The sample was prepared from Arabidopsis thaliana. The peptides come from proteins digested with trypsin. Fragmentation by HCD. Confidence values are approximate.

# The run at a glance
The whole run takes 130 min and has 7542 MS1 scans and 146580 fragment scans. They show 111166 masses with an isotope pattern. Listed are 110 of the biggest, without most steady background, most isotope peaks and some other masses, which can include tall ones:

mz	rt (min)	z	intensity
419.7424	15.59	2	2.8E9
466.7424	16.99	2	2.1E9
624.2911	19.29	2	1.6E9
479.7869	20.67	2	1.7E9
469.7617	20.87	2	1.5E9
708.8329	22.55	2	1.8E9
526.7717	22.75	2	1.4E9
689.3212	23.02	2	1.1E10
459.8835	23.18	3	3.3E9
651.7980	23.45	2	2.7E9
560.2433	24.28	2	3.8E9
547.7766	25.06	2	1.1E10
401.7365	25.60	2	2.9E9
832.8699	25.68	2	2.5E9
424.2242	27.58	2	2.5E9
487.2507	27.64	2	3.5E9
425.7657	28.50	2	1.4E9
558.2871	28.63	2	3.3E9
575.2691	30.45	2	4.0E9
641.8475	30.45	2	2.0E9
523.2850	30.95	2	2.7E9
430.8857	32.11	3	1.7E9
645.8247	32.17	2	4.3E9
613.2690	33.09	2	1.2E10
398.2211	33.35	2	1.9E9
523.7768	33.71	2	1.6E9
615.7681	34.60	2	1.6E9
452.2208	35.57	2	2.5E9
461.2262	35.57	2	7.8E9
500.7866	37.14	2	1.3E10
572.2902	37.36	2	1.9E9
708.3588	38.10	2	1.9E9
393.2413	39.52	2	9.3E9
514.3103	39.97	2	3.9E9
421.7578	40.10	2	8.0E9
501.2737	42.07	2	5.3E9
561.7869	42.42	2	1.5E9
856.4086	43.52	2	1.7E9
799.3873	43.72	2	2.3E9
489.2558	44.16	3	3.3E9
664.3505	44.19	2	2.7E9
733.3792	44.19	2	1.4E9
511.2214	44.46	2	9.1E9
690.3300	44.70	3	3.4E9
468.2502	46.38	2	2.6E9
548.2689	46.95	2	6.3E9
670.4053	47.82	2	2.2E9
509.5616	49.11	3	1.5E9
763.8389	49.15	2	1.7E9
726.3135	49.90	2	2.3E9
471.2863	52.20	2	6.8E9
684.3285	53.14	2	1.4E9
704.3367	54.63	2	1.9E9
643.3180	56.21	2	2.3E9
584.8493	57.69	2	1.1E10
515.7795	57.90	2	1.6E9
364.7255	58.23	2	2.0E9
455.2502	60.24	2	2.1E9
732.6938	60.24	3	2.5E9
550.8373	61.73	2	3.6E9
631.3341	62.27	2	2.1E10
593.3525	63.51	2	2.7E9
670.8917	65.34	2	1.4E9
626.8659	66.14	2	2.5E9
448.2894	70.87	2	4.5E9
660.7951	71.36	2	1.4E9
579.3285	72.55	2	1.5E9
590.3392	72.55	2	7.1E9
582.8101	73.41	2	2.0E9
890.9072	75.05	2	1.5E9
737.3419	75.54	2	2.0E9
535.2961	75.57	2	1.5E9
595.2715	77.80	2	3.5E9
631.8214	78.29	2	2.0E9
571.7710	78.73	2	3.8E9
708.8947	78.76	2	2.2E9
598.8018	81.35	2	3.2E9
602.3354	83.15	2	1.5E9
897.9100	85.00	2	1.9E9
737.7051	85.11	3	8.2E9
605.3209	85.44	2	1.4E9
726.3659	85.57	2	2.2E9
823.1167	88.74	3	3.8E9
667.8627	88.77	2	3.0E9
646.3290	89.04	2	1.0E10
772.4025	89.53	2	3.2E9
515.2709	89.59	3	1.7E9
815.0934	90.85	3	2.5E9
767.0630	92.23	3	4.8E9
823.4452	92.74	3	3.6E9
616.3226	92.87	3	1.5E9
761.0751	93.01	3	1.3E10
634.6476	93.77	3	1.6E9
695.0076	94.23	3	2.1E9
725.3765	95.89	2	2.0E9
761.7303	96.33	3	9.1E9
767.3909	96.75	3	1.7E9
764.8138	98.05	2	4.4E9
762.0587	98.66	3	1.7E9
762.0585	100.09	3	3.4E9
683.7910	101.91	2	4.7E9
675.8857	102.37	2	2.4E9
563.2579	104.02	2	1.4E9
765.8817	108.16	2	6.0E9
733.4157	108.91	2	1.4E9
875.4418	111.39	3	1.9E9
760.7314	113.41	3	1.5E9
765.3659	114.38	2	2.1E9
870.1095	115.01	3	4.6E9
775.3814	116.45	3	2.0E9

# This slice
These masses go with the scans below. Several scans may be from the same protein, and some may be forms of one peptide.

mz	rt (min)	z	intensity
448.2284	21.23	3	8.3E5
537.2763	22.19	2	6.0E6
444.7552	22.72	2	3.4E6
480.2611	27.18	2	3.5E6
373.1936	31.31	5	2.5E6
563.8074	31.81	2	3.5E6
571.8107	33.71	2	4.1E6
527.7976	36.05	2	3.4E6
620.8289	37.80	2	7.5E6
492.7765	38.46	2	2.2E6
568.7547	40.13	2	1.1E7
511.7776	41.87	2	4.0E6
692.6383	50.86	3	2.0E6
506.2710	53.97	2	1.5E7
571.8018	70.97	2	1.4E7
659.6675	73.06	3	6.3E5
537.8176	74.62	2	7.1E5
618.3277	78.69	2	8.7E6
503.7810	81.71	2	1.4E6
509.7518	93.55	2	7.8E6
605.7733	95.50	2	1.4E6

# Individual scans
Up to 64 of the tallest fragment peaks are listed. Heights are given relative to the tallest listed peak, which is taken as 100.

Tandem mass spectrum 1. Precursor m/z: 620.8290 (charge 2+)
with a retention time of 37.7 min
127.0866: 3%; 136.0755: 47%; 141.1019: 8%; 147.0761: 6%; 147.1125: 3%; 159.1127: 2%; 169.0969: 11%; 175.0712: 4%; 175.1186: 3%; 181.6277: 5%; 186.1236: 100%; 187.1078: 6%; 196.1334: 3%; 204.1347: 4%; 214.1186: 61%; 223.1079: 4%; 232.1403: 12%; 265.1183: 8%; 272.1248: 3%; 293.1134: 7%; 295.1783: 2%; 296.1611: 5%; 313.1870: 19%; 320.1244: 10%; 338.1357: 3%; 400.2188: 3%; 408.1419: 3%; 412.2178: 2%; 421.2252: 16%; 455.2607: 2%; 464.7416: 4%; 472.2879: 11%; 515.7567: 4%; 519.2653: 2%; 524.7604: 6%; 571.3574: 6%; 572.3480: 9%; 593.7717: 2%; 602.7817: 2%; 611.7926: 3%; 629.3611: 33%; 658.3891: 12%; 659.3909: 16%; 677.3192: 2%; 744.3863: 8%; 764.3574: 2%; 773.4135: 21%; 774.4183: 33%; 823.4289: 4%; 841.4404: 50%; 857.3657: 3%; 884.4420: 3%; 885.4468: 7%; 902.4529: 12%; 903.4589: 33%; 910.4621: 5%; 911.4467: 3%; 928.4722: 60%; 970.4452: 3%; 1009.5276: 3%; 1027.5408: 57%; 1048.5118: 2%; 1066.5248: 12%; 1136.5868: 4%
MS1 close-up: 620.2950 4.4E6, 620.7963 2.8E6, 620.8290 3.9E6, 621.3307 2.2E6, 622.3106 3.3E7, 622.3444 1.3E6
Best match: NVVSPDGPNTLK
How sure: confident
Fragment assignments: 147.1125 = y1 | 629.3611 = y6 | 744.3863 = y7 | 841.4404 = y8 | 421.2252 = y8++ | 928.4722 = y9 | 464.7416 = y9++ | 1027.5408 = y10 | 214.1186 = b2 | 313.1870 = b3 | 400.2188 = b4 | 823.4289 = y8-H2O | 412.2178 = y8-H2O++ | 910.4621 = y9-H2O | 911.4467 = y9-NH3 | 1009.5276 = y10-H2O | 295.1783 = b3-H2O | 296.1611 = b3-NH3 | 186.1236 = a2 | 159.1127 = internal VS-CO | 169.0969 = internal VS-H2O | 187.1078 = internal VS

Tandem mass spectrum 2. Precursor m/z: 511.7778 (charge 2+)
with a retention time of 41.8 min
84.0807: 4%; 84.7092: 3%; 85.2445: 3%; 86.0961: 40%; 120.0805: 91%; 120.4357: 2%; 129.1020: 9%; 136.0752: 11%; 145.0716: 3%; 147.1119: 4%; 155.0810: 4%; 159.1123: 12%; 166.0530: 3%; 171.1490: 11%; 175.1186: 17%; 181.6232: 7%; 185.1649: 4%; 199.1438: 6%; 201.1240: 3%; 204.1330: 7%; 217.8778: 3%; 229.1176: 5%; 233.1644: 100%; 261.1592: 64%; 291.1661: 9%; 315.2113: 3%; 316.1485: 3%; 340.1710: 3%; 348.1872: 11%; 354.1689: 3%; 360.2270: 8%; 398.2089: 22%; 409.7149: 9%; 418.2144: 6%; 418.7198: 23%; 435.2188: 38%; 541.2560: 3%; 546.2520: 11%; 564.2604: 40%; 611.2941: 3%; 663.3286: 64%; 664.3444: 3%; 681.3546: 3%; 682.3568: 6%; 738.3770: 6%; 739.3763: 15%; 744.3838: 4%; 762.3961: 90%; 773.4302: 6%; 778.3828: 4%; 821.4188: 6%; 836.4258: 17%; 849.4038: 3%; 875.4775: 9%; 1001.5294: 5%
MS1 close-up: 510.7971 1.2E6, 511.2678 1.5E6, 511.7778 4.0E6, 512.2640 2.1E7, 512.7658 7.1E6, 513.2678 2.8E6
Best match: FLVVESGSGK
How sure: confident
Fragment assignments: 147.1119 = y1 | 204.1330 = y2 | 291.1661 = y3 | 348.1872 = y4 | 435.2188 = y5 | 564.2604 = y6 | 663.3286 = y7 | 762.3961 = y8 | 875.4775 = y9 | 261.1592 = b2 | 360.2270 = b3 | 129.1020 = y1-H2O | 546.2520 = y6-H2O | 744.3838 = y8-H2O | 233.1644 = a2 | 171.1490 = internal VV-CO | 199.1438 = internal VV | 201.1240 = internal VE-CO | 229.1176 = internal VE | 316.1485 = internal VES | 84.0807 = imm. K-NH3 | 86.0961 = imm. L/I | 120.0805 = imm. F

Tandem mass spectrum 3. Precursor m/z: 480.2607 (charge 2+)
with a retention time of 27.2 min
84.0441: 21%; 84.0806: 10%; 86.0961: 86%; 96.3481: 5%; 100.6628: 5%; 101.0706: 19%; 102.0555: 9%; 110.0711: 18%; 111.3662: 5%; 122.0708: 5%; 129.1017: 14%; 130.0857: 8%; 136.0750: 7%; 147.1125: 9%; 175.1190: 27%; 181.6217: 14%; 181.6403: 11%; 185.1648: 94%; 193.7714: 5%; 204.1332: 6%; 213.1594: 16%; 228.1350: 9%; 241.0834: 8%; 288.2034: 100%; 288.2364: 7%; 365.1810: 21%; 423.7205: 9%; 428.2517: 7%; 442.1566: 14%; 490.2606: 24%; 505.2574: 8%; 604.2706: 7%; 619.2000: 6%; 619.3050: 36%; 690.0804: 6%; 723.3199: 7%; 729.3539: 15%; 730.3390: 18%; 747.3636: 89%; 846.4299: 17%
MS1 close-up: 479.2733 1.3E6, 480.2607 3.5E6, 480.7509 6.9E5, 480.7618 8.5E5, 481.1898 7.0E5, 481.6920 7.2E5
Best match: LVQESDIR
How sure: confident
Fragment assignments: 175.1190 = y1 | 288.2034 = y2 | 490.2606 = y4 | 619.3050 = y5 | 747.3636 = y6 | 846.4299 = y7 | 423.7205 = y7++ | 213.1594 = b2 | 729.3539 = y6-H2O | 730.3390 = y6-NH3 | 365.1810 = y6-H2O++ | 185.1648 = a2 | 228.1350 = internal VQ | 84.0441 = imm. E-H2O | 86.0961 = imm. L/I | 101.0706 = imm. Q | 102.0555 = imm. E

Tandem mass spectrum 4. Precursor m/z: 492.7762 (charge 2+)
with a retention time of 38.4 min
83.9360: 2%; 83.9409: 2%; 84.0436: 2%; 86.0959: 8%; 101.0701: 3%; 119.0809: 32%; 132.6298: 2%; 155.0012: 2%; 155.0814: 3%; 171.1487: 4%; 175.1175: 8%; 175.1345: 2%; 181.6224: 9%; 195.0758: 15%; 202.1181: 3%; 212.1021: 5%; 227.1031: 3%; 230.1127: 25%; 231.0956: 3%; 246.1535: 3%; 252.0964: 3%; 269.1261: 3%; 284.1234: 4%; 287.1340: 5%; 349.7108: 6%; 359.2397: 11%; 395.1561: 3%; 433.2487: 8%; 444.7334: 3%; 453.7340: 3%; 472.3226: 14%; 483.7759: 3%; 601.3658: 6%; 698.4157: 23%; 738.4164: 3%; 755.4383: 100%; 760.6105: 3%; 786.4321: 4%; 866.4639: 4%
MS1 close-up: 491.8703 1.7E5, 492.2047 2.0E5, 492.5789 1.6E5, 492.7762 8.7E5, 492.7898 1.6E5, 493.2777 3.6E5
Best match: TQGPEILAR
How sure: confident
Fragment assignments: 175.1175 = y1 | 246.1535 = y2 | 359.2397 = y3 | 472.3226 = y4 | 601.3658 = y5 | 698.4157 = y6 | 349.7108 = y6++ | 755.4383 = y7 | 230.1127 = b2 | 287.1340 = b3 | 738.4164 = y7-NH3 | 866.4639 = y8-NH3 | 433.2487 = y8-H2O++ | 212.1021 = b2-H2O | 269.1261 = b3-H2O | 202.1181 = a2 | 483.7759 = precursor-H2O++ | 155.0814 = internal GP | 227.1031 = internal PE | 284.1234 = internal GPE | 84.0436 = imm. E-H2O | 86.0959 = imm. L/I | 101.0701 = imm. Q

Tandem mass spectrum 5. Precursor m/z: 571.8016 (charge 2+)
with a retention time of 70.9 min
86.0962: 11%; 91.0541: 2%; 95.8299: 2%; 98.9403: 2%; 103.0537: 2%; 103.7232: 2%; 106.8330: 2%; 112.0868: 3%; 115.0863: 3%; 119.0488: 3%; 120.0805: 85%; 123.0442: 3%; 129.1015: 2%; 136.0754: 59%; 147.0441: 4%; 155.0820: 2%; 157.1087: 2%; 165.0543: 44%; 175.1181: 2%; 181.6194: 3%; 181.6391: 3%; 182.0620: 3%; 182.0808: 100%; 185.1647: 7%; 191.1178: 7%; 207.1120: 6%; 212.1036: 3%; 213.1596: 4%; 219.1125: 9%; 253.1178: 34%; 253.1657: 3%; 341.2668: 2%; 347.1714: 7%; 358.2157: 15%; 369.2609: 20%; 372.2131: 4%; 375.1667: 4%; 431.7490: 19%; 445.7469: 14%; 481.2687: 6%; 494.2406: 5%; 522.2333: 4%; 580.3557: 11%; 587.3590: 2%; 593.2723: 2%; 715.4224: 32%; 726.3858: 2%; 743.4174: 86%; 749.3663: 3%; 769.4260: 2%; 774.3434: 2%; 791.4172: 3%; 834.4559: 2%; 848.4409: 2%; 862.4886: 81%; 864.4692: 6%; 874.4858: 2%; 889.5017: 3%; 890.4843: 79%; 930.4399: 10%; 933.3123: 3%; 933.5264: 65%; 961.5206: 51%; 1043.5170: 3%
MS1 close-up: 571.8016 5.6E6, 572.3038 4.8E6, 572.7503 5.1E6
Best match: VLRPGGYFAY
How sure: confident
Fragment assignments: 182.0808 = y1 | 253.1178 = y2 | 774.3434 = y7 | 930.4399 = y8 | 213.1596 = b2 | 369.2609 = b3 | 580.3557 = b6 | 743.4174 = b7 | 372.2131 = b7++ | 890.4843 = b8 | 445.7469 = b8++ | 961.5206 = b9 | 481.2687 = b9++ | 253.1657 = b5-H2O++ | 726.3858 = b7-NH3 | 185.1647 = a2 | 341.2668 = a3 | 715.4224 = a7 | 862.4886 = a8 | 933.5264 = a9 | 155.0820 = internal PG | 191.1178 = internal FA-CO | 212.1036 = internal PGG | 219.1125 = internal FA | 375.1667 = internal PGGY | 522.2333 = internal PGGYF | 593.2723 = internal PGGYFA | 86.0962 = imm. L/I | 112.0868 = imm. R-NH3 | 120.0805 = imm. F | 136.0754 = imm. Y

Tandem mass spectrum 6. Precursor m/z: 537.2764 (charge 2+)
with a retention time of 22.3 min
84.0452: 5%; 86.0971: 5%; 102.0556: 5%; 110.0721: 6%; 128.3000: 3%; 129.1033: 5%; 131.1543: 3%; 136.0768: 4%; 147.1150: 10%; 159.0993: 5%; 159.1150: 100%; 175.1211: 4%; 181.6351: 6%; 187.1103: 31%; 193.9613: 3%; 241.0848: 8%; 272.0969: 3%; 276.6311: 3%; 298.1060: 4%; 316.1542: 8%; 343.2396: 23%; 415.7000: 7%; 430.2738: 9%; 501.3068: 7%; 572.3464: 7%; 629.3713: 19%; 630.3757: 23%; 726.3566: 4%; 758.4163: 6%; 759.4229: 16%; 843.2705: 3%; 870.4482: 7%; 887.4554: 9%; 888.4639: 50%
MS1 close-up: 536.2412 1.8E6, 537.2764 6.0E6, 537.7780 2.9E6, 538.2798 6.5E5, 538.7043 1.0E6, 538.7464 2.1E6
Best match: SVEEGAASPVK
How sure: confident
Fragment assignments: 147.1150 = y1 | 343.2396 = y3 | 430.2738 = y4 | 501.3068 = y5 | 572.3464 = y6 | 629.3713 = y7 | 758.4163 = y8 | 887.4554 = y9 | 187.1103 = b2 | 316.1542 = b3 | 129.1033 = y1-H2O | 159.1150 = a2 | 84.0452 = imm. E-H2O | 102.0556 = imm. E

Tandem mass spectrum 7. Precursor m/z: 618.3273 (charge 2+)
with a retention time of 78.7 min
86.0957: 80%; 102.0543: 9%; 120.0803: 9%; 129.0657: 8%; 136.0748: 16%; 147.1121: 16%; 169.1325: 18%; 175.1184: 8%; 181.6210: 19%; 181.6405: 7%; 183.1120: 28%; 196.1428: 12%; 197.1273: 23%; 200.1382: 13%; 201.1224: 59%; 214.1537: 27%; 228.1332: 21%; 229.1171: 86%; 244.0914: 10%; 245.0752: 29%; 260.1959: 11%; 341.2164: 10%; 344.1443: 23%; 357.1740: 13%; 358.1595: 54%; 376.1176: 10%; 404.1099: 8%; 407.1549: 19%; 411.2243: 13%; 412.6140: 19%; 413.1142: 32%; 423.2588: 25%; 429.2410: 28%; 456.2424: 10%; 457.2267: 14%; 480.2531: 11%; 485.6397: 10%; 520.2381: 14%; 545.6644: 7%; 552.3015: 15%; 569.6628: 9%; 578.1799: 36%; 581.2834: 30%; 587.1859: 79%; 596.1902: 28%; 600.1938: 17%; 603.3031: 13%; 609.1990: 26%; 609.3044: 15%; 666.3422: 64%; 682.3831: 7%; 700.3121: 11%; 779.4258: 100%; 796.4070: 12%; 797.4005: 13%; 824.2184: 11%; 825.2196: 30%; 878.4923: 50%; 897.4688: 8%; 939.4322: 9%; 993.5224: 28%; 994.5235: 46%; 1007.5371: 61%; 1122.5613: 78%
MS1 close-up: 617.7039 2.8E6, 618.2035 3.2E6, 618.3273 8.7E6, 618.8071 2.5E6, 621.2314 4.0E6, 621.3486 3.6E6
Best match: IDEVINEYLK
How sure: confident
Fragment assignments: 147.1121 = y1 | 260.1959 = y2 | 423.2588 = y3 | 552.3015 = y4 | 666.3422 = y5 | 779.4258 = y6 | 878.4923 = y7 | 1007.5371 = y8 | 1122.5613 = y9 | 229.1171 = b2 | 358.1595 = b3 | 457.2267 = b4 | 201.1224 = a2 | 200.1382 = internal IN-CO | 228.1332 = internal IN | 244.0914 = internal NE | 245.0752 = internal DE | 344.1443 = internal DEV | 357.1740 = internal INE | 407.1549 = internal NEY | 456.2424 = internal EVIN | 520.2381 = internal INEY | 86.0957 = imm. L/I | 102.0543 = imm. E | 136.0748 = imm. Y

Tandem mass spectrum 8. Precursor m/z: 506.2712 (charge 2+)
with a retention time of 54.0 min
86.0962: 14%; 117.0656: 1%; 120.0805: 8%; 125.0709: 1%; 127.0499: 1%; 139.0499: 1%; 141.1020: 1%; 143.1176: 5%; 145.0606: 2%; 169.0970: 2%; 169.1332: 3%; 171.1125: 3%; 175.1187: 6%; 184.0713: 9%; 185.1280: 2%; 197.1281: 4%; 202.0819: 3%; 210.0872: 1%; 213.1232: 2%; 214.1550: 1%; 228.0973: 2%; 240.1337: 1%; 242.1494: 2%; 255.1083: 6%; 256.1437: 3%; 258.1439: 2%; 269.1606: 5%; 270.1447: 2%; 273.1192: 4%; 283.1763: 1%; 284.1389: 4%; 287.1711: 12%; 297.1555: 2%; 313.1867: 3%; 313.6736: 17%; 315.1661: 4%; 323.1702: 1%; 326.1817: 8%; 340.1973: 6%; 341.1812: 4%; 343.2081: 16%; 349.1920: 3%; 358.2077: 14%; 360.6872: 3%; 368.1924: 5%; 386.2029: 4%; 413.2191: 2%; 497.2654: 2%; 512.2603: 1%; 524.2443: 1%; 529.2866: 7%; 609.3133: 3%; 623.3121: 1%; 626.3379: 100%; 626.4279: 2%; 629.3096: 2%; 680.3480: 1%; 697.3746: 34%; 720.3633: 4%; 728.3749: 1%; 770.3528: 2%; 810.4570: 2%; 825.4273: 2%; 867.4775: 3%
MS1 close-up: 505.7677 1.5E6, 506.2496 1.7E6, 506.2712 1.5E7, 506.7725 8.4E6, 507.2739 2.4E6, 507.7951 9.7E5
Best match: GSGLAPWPAR
How sure: confident
Fragment assignments: 175.1187 = y1 | 343.2081 = y3 | 529.2866 = y4 | 626.3379 = y5 | 313.6736 = y5++ | 697.3746 = y6 | 349.1920 = y6++ | 810.4570 = y7 | 867.4775 = y8 | 145.0606 = b2 | 202.0819 = b3 | 315.1661 = b4 | 386.2029 = b5 | 326.1817 = y3-NH3 | 512.2603 = y4-NH3 | 609.3133 = y5-NH3 | 680.3480 = y6-NH3 | 127.0499 = b2-H2O | 184.0713 = b3-H2O | 297.1555 = b4-H2O | 368.1924 = b5-H2O | 117.0656 = a2 | 287.1711 = a4 | 358.2077 = a5 | 497.2654 = precursor-H2O++ | 141.1020 = internal AP-CO | 143.1176 = internal GL-CO | 169.0970 = internal AP | 171.1125 = internal GL | 185.1280 = internal LA | 240.1337 = internal SGL-H2O | 242.1494 = internal GLA | 256.1437 = internal PW-CO | 258.1439 = internal SGL | 284.1389 = internal PW | 86.0962 = imm. L/I

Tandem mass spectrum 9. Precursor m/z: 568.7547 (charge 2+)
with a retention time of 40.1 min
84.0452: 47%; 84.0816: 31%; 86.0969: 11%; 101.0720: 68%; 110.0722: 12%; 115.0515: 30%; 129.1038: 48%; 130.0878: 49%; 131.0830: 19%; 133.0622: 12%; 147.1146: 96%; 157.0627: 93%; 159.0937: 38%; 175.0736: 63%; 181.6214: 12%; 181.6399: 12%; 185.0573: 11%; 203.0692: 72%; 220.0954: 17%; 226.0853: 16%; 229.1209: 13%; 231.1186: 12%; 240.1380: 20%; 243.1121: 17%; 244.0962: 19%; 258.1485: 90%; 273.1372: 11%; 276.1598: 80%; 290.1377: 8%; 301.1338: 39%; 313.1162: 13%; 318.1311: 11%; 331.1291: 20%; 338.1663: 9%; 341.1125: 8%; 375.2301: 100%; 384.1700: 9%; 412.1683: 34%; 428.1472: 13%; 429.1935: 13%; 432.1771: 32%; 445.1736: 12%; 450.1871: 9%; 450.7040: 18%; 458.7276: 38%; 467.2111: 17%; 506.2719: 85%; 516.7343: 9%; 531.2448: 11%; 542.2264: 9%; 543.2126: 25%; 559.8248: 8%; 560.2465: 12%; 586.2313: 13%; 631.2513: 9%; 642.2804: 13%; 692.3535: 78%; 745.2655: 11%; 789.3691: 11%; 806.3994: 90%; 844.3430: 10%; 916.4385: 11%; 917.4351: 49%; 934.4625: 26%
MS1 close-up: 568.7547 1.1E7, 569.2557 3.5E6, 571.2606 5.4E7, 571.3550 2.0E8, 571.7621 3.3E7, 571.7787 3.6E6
Best match: SDQNWMVEK
How sure: confident
Fragment assignments: 147.1146 = y1 | 276.1598 = y2 | 375.2301 = y3 | 506.2719 = y4 | 692.3535 = y5 | 806.3994 = y6 | 934.4625 = y7 | 203.0692 = b2 | 331.1291 = b3 | 445.1736 = b4 | 631.2513 = b5 | 129.1038 = y1-H2O | 130.0878 = y1-NH3 | 258.1485 = y2-H2O | 338.1663 = y5-NH3++ | 789.3691 = y6-NH3 | 916.4385 = y7-H2O | 917.4351 = y7-NH3 | 458.7276 = y7-H2O++ | 516.7343 = y8-NH3++ | 185.0573 = b2-H2O | 313.1162 = b3-H2O | 428.1472 = b4-NH3 | 745.2655 = b6-NH3 | 844.3430 = b7-NH3 | 175.0736 = a2 | 560.2465 = precursor-NH3++ | 229.1209 = internal VE | 231.1186 = internal MV | 243.1121 = internal QN | 244.0962 = internal DQ | 273.1372 = internal NW-CO | 290.1377 = internal WM-CO | 301.1338 = internal NW | 318.1311 = internal WM | 429.1935 = internal QNW | 432.1771 = internal NWM | 531.2448 = internal NWMV | 84.0452 = imm. E-H2O | 84.0816 = imm. K-NH3 | 101.0720 = imm. Q | 159.0937 = imm. W

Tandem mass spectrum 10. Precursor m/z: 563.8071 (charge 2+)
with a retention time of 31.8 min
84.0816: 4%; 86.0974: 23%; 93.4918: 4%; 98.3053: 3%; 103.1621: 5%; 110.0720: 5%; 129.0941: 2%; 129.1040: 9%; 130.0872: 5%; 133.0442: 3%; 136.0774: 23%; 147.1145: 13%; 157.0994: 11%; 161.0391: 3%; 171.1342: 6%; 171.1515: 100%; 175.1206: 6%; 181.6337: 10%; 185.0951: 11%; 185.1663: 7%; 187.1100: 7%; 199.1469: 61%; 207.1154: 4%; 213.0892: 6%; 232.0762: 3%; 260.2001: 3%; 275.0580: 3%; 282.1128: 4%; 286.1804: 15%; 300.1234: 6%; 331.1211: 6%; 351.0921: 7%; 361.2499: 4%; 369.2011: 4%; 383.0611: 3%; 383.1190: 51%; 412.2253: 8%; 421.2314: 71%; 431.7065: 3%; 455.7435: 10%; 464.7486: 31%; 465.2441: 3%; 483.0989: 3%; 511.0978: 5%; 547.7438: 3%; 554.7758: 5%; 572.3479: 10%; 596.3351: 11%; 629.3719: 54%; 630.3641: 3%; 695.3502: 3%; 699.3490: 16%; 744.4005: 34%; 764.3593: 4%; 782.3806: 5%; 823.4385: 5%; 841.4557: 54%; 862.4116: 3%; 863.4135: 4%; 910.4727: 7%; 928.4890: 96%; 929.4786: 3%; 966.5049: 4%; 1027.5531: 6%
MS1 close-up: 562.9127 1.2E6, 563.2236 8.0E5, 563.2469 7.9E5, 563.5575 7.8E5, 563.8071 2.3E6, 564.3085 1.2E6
Against scan 1, the neutral mass is about 114.04 Da lighter. The peaks in common include scan 1's y1, y6, y7, y8, y8++, y9, y9++ and y10. Moved by the same mass: scan 1's b3 to 199.1469 (b2 here), b4 to 286.1804 (b3 here).
Best match: VVSPDGPNTLK
How sure: confident
Fragment assignments: 147.1145 = y1 | 260.2001 = y2 | 361.2499 = y3 | 572.3479 = y5 | 629.3719 = y6 | 744.4005 = y7 | 841.4557 = y8 | 421.2314 = y8++ | 928.4890 = y9 | 464.7486 = y9++ | 1027.5531 = y10 | 199.1469 = b2 | 286.1804 = b3 | 129.1040 = y1-H2O | 130.0872 = y1-NH3 | 823.4385 = y8-H2O | 412.2253 = y8-H2O++ | 910.4727 = y9-H2O | 455.7435 = y9-H2O++ | 171.1515 = a2 | 157.0994 = internal SP-CO | 185.0951 = internal SP | 187.1100 = internal VS | 213.0892 = internal PD | 282.1128 = internal SPD-H2O | 300.1234 = internal SPD | 84.0816 = imm. K-NH3 | 86.0974 = imm. L/I

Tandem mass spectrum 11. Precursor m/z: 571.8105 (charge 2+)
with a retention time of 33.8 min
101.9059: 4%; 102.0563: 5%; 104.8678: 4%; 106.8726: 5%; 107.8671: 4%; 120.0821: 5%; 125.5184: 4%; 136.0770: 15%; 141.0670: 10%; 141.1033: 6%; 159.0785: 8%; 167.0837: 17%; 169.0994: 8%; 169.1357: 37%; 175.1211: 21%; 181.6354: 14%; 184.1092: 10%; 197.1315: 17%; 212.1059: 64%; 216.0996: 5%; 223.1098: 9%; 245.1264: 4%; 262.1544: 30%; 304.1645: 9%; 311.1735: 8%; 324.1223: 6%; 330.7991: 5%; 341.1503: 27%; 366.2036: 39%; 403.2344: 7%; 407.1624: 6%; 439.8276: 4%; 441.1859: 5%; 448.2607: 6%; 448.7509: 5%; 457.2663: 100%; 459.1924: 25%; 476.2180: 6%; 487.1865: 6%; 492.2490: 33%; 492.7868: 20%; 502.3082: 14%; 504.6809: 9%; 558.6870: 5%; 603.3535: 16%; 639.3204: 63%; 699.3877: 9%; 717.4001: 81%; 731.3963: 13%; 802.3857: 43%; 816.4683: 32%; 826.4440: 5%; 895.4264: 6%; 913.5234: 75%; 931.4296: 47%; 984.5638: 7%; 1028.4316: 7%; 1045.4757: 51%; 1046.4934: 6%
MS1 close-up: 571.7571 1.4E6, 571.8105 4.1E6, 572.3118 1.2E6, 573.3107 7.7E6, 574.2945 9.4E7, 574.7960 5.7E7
Best match: ASAPVNTVVER
How sure: confident
Fragment assignments: 175.1211 = y1 | 304.1645 = y2 | 403.2344 = y3 | 502.3082 = y4 | 603.3535 = y5 | 717.4001 = y6 | 816.4683 = y7 | 913.5234 = y8 | 457.2663 = y8++ | 984.5638 = y9 | 492.7868 = y9++ | 159.0785 = b2 | 699.3877 = y6-H2O | 448.2607 = y8-H2O++ | 448.7509 = y8-NH3++ | 141.0670 = b2-H2O | 212.1059 = b3-H2O | 141.1033 = internal AP-CO | 169.0994 = internal AP | 169.1357 = internal PV-CO | 197.1315 = internal PV | 216.0996 = internal NT | 311.1735 = internal PVN | 102.0563 = imm. E

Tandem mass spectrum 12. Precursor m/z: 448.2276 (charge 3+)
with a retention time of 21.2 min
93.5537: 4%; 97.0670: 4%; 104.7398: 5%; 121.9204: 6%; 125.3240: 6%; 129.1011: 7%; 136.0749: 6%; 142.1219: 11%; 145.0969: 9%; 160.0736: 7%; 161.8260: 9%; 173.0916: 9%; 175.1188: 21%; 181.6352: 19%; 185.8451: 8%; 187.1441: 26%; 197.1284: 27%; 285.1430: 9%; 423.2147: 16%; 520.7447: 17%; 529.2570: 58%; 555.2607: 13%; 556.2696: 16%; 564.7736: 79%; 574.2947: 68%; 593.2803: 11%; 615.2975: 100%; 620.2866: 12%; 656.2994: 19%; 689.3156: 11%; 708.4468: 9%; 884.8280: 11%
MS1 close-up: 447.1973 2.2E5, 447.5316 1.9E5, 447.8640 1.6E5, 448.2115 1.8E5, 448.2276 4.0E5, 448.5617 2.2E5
Best match: ITAPDRDPTSNR
How sure: confident
Fragment assignments: 175.1188 = y1 | 574.2947 = y5 | 689.3156 = y6 | 423.2147 = y7++ | 529.2570 = y9++ | 564.7736 = y10++ | 615.2975 = y11++ | 520.7447 = y9-NH3++ | 197.1284 = b2-H2O | 187.1441 = a2 | 145.0969 = internal TA-CO | 173.0916 = internal TA

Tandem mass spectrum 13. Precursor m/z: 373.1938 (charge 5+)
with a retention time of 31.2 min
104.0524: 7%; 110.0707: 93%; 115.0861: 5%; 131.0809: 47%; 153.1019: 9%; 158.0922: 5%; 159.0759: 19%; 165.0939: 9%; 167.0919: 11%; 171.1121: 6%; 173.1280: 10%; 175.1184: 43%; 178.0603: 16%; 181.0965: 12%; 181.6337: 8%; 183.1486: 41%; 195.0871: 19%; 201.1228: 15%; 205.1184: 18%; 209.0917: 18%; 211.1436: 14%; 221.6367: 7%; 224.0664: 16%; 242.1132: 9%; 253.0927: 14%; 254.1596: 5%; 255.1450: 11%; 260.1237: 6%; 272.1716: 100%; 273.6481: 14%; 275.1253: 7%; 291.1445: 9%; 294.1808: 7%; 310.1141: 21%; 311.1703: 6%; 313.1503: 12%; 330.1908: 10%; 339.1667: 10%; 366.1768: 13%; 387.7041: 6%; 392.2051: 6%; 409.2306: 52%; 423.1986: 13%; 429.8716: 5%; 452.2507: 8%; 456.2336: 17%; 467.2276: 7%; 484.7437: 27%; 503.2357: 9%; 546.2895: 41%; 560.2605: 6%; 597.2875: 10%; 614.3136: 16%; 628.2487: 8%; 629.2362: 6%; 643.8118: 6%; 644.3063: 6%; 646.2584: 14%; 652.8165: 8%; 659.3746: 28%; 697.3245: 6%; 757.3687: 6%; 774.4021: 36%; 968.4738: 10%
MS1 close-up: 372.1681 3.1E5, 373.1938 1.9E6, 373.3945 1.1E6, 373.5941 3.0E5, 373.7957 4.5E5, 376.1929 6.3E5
Best match: unknown

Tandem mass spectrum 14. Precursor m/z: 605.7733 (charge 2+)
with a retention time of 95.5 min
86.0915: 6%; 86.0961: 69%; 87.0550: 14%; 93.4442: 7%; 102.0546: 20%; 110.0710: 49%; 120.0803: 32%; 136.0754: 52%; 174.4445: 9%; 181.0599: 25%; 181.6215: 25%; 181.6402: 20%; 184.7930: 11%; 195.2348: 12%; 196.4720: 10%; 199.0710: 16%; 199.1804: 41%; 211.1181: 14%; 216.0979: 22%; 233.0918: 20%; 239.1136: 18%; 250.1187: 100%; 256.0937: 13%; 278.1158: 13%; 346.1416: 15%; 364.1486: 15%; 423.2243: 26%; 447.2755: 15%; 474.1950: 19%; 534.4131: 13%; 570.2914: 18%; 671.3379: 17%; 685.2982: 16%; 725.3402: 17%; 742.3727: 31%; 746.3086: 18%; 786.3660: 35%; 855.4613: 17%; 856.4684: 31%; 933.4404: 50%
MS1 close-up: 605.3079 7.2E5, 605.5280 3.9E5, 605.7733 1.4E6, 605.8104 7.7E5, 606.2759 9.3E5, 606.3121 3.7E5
Best match: NYFDTFFEK
How sure: confident
Fragment assignments: 423.2243 = y3 | 570.2914 = y4 | 671.3379 = y5 | 786.3660 = y6 | 933.4404 = y7 | 278.1158 = b2 | 87.0550 = a1 | 250.1187 = a2 | 346.1416 = internal FDT-H2O | 364.1486 = internal FDT | 102.0546 = imm. E | 120.0803 = imm. F | 136.0754 = imm. Y

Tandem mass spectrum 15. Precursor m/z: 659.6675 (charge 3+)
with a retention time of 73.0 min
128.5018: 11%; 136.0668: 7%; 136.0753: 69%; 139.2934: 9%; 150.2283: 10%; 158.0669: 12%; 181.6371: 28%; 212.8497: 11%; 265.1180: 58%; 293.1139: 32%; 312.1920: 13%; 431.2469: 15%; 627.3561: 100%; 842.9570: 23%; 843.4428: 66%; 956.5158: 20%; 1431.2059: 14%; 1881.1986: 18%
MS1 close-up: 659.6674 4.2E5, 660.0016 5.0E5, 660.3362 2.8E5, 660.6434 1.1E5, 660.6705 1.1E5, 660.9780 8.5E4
Best match: YEGTVDIDKITDPVQQR
How sure: probable
Fragment assignments: 627.3561 = y5 | 843.4428 = y7 | 956.5158 = y8 | 842.9570 = y15++ | 293.1139 = b2 | 265.1180 = a2 | 136.0753 = imm. Y

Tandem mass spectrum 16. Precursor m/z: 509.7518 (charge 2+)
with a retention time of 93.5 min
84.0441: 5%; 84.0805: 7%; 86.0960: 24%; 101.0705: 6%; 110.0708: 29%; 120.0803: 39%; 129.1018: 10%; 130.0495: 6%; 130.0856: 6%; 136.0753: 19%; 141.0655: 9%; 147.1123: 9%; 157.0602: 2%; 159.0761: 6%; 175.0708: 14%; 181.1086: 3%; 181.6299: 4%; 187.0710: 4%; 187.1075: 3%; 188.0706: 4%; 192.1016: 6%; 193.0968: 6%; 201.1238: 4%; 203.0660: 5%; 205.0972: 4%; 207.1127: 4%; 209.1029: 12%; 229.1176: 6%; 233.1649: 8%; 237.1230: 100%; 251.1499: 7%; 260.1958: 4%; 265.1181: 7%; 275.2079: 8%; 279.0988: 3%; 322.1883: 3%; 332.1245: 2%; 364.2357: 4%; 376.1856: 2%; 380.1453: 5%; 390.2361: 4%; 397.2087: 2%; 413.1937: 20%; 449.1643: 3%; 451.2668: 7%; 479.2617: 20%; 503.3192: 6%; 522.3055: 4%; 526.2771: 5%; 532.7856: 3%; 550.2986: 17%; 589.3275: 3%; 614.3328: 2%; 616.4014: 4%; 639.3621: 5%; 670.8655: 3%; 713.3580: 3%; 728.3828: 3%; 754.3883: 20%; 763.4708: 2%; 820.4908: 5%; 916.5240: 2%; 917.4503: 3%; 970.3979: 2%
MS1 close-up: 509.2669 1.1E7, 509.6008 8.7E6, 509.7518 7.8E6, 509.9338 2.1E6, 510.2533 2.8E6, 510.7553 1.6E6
Best match: TYDLLHAW
How sure: confident
Fragment assignments: 205.0972 = y1 | 413.1937 = y3 | 526.2771 = y4 | 639.3621 = y5 | 754.3883 = y6 | 917.4503 = y7 | 265.1181 = b2 | 380.1453 = b3 | 237.1230 = a2 | 181.1086 = internal HA-CO | 201.1238 = internal DL-CO | 209.1029 = internal HA | 229.1176 = internal DL | 251.1499 = internal LH | 279.0988 = internal YD | 322.1883 = internal LHA | 364.2357 = internal LLH | 479.2617 = internal DLLH | 86.0960 = imm. L/I | 110.0708 = imm. H | 136.0753 = imm. Y

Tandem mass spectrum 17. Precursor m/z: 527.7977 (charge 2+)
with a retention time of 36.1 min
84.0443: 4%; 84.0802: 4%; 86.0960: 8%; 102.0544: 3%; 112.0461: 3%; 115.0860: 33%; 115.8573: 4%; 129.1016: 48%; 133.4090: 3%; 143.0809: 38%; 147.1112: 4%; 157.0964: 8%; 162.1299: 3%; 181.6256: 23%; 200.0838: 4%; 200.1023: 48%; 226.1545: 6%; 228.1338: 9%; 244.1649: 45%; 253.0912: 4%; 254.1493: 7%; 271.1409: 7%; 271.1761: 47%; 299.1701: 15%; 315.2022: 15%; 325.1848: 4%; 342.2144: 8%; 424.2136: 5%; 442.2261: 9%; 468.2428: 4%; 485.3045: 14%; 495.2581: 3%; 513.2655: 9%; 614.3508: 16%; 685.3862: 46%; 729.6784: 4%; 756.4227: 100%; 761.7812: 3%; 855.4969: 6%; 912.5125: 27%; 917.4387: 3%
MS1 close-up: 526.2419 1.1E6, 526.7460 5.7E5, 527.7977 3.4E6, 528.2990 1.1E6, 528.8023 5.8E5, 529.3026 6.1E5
Best match: AAGVAAEGLAPK
How sure: confident
Fragment assignments: 147.1112 = y1 | 244.1649 = y2 | 315.2022 = y3 | 485.3045 = y5 | 614.3508 = y6 | 685.3862 = y7 | 756.4227 = y8 | 855.4969 = y9 | 912.5125 = y10 | 143.0809 = b2 | 200.1023 = b3 | 299.1701 = b4 | 129.1016 = y1-H2O | 226.1545 = y2-H2O | 115.0860 = a2 | 271.1761 = a4 | 157.0964 = internal GV | 228.1338 = internal AGV | 84.0443 = imm. E-H2O | 84.0802 = imm. K-NH3 | 86.0960 = imm. L/I | 102.0544 = imm. E

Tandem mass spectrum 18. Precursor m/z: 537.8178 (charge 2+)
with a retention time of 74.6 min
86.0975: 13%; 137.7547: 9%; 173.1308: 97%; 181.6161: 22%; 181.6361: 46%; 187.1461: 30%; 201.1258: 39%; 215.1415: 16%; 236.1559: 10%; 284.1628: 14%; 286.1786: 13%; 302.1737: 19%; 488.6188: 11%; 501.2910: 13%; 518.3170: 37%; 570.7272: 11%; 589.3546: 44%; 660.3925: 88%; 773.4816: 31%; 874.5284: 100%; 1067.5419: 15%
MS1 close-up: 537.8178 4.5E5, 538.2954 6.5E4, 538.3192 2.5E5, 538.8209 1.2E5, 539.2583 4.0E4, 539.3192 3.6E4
Best match: TVTLAAPVFR
How sure: confident
Fragment assignments: 518.3170 = y4 | 589.3546 = y5 | 660.3925 = y6 | 773.4816 = y7 | 874.5284 = y8 | 201.1258 = b2 | 302.1737 = b3 | 501.2910 = y4-NH3 | 284.1628 = b3-H2O | 173.1308 = a2 | 187.1461 = internal TL-CO | 215.1415 = internal TL | 286.1786 = internal TLA | 86.0975 = imm. L/I

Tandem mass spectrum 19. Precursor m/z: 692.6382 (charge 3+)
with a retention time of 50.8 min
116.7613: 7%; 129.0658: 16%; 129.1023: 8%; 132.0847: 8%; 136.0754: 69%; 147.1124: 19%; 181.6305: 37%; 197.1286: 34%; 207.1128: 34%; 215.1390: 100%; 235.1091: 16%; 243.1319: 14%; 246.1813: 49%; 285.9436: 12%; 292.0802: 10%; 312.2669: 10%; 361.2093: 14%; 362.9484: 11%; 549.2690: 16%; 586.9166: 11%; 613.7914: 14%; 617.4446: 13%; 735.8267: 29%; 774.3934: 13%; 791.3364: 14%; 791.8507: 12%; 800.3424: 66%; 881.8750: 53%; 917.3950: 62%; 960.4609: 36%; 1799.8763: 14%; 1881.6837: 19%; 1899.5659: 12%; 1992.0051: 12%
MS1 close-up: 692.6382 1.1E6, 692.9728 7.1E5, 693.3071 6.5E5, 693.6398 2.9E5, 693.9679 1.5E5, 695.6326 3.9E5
Best match: EIAYEEDEHGEGDQLDVK
How sure: confident
Fragment assignments: 147.1124 = y1 | 246.1813 = y2 | 361.2093 = y3 | 774.3934 = y7 | 960.4609 = y9 | 549.2690 = y10++ | 613.7914 = y11++ | 735.8267 = y13++ | 800.3424 = y14++ | 881.8750 = y15++ | 917.3950 = y16++ | 243.1319 = b2 | 129.1023 = y1-H2O | 791.3364 = y14-H2O++ | 215.1390 = a2 | 207.1128 = internal AY-CO | 235.1091 = internal AY | 136.0754 = imm. Y

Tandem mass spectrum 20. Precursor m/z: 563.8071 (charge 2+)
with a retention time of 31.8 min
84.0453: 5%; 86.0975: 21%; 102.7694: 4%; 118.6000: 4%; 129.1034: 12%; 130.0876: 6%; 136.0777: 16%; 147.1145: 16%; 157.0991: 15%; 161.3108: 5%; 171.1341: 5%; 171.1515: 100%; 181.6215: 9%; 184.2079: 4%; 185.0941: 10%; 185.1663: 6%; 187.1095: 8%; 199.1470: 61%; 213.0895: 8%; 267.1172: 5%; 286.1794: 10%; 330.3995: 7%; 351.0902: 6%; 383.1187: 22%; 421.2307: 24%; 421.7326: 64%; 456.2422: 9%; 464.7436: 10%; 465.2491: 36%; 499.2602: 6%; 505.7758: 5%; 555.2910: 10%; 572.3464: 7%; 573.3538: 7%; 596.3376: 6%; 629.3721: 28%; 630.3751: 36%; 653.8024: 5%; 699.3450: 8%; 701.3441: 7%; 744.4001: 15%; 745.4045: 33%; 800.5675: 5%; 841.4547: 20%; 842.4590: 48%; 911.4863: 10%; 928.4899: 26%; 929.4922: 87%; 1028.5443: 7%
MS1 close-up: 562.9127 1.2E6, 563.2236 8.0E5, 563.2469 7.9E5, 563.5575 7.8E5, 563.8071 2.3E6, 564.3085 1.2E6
The same precursor as scan 10 and at about the same time. Recurring here: scan 10's y1, y5, y6, y7, y8, y8++, y9 and y9++.
Best match: VVSPDGPNTLK
How sure: confident
Fragment assignments: 147.1145 = y1 | 572.3464 = y5 | 629.3721 = y6 | 744.4001 = y7 | 841.4547 = y8 | 421.2307 = y8++ | 928.4899 = y9 | 464.7436 = y9++ | 199.1470 = b2 | 286.1794 = b3 | 555.2910 = b6 | 129.1034 = y1-H2O | 130.0876 = y1-NH3 | 505.7758 = y10-NH3++ | 171.1515 = a2 | 157.0991 = internal SP-CO | 185.0941 = internal SP | 187.1095 = internal VS | 213.0895 = internal PD | 86.0975 = imm. L/I

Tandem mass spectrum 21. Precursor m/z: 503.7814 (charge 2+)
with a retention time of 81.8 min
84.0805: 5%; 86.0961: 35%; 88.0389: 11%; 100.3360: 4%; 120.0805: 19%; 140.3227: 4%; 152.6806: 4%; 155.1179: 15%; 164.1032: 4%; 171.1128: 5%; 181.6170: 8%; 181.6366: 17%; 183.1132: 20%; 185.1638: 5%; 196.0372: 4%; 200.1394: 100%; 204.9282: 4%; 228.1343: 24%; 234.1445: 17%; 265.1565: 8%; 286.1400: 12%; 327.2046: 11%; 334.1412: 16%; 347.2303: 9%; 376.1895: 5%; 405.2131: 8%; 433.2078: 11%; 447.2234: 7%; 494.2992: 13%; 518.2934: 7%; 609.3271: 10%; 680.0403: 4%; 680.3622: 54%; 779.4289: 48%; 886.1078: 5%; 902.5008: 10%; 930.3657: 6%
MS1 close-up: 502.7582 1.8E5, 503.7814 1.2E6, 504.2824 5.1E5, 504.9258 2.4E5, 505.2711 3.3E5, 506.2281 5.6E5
Best match: NLVADFISK
How sure: confident
Fragment assignments: 234.1445 = y2 | 347.2303 = y3 | 494.2992 = y4 | 609.3271 = y5 | 680.3622 = y6 | 779.4289 = y7 | 228.1343 = b2 | 327.2046 = b3 | 200.1394 = a2 | 171.1128 = internal VA | 286.1400 = internal VAD | 334.1412 = internal ADF | 376.1895 = internal DFI | 433.2078 = internal VADF | 447.2234 = internal ADFI | 84.0805 = imm. K-NH3 | 86.0961 = imm. L/I | 88.0389 = imm. D | 120.0805 = imm. F

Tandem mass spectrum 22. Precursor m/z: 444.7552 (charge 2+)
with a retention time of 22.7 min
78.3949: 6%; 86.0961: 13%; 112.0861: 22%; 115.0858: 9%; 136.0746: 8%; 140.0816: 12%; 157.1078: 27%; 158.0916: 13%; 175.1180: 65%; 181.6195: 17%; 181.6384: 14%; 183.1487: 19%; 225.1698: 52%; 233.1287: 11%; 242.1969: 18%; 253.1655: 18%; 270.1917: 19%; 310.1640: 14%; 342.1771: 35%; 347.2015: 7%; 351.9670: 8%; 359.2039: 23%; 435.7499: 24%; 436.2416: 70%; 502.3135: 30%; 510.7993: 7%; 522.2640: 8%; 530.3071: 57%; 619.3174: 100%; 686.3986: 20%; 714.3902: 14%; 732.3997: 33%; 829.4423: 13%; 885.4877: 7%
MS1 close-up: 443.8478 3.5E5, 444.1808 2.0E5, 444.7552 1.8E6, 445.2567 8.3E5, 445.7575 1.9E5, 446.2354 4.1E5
Best match: RLPYPSR
How sure: confident
Fragment assignments: 175.1180 = y1 | 359.2039 = y3 | 522.2640 = y4 | 619.3174 = y5 | 310.1640 = y5++ | 732.3997 = y6 | 270.1917 = b2 | 530.3071 = b4 | 714.3902 = b6 | 157.1078 = y1-H2O | 158.0916 = y1-NH3 | 342.1771 = y3-NH3 | 253.1655 = b2-NH3 | 242.1969 = a2 | 502.3135 = a4 | 686.3986 = a6 | 435.7499 = precursor-H2O++ | 436.2416 = precursor-NH3++ | 86.0961 = imm. L/I | 112.0861 = imm. R-NH3 | 136.0746 = imm. Y

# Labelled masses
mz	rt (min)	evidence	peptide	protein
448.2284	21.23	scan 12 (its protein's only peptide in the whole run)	ITAPDRDPTSNR	Uncharacterized protein At5g60170 (Q0WQI8) (rests on one peptide)
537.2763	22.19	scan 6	SVEEGAASPVK	T1N6.22
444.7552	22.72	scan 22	RLPYPSR	At1g04430 (or a close relative)
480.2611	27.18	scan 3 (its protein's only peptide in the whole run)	LVQESDIR	CYP79F2 (rests on one peptide)
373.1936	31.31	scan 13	unknown	-
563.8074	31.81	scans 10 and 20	VVSPDGPNTLK	At1g04430
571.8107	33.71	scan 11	ASAPVNTVVER	UPL1
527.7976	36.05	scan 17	AAGVAAEGLAPK	BCHC2
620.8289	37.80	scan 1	NVVSPDGPNTLK	At1g04430
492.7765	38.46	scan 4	TQGPEILAR	BCHC2
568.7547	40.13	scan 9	SDQNWMVEK	At1g04430
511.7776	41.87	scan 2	FLVVESGSGK	BCHC2 (or a close relative)
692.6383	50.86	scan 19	EIAYEEDEHGEGDQLDVK	BCHC2
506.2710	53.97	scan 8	GSGLAPWPAR	At1g04430 (or a close relative)
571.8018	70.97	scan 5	VLRPGGYFAY	At1g04430 (or a close relative)
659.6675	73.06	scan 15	YEGTVDIDKITDPVQQR	BCHC2
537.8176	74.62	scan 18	TVTLAAPVFR	BCHC2
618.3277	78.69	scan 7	IDEVINEYLK	T1N6.22
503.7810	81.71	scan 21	NLVADFISK	CCB4
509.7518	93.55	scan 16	TYDLLHAW	At1g04430 (or a close relative)
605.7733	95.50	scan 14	NYFDTFFEK	UPL1

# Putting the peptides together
- Scans 1, 5, 8, 9, 10, 16, 20 and 22: 7 peptides of Probable methyltransferase PMT8 (At1g04430, Q940J9). These scans cover residues 167-175, 272-278, 306-315, 406-415, 486-497 and 521-528 of its 623 residues. 4 of the peptides could also come from a close relative.
- Scans 2, 4, 15, 17, 18 and 19: 6 peptides of BEACH domain-containing protein C2 (BCHC2, F4IG73). These scans cover residues 467-476, 713-722, 740-748, 1399-1410, 2081-2098 and 2524-2540 of its 3001 residues. 1 of the peptides could also come from a close relative.
- Scans 6 and 7: 2 peptides of T1N6.22 protein (T1N6.22, Q9LQ75). These scans cover residues 222-231 and 293-303 of its 325 residues.
- Scans 11 and 14: 2 peptides of E3 ubiquitin-protein ligase UPL1 (UPL1, Q8GY23). These scans cover residues 54-62 and 2388-2398 of its 3681 residues.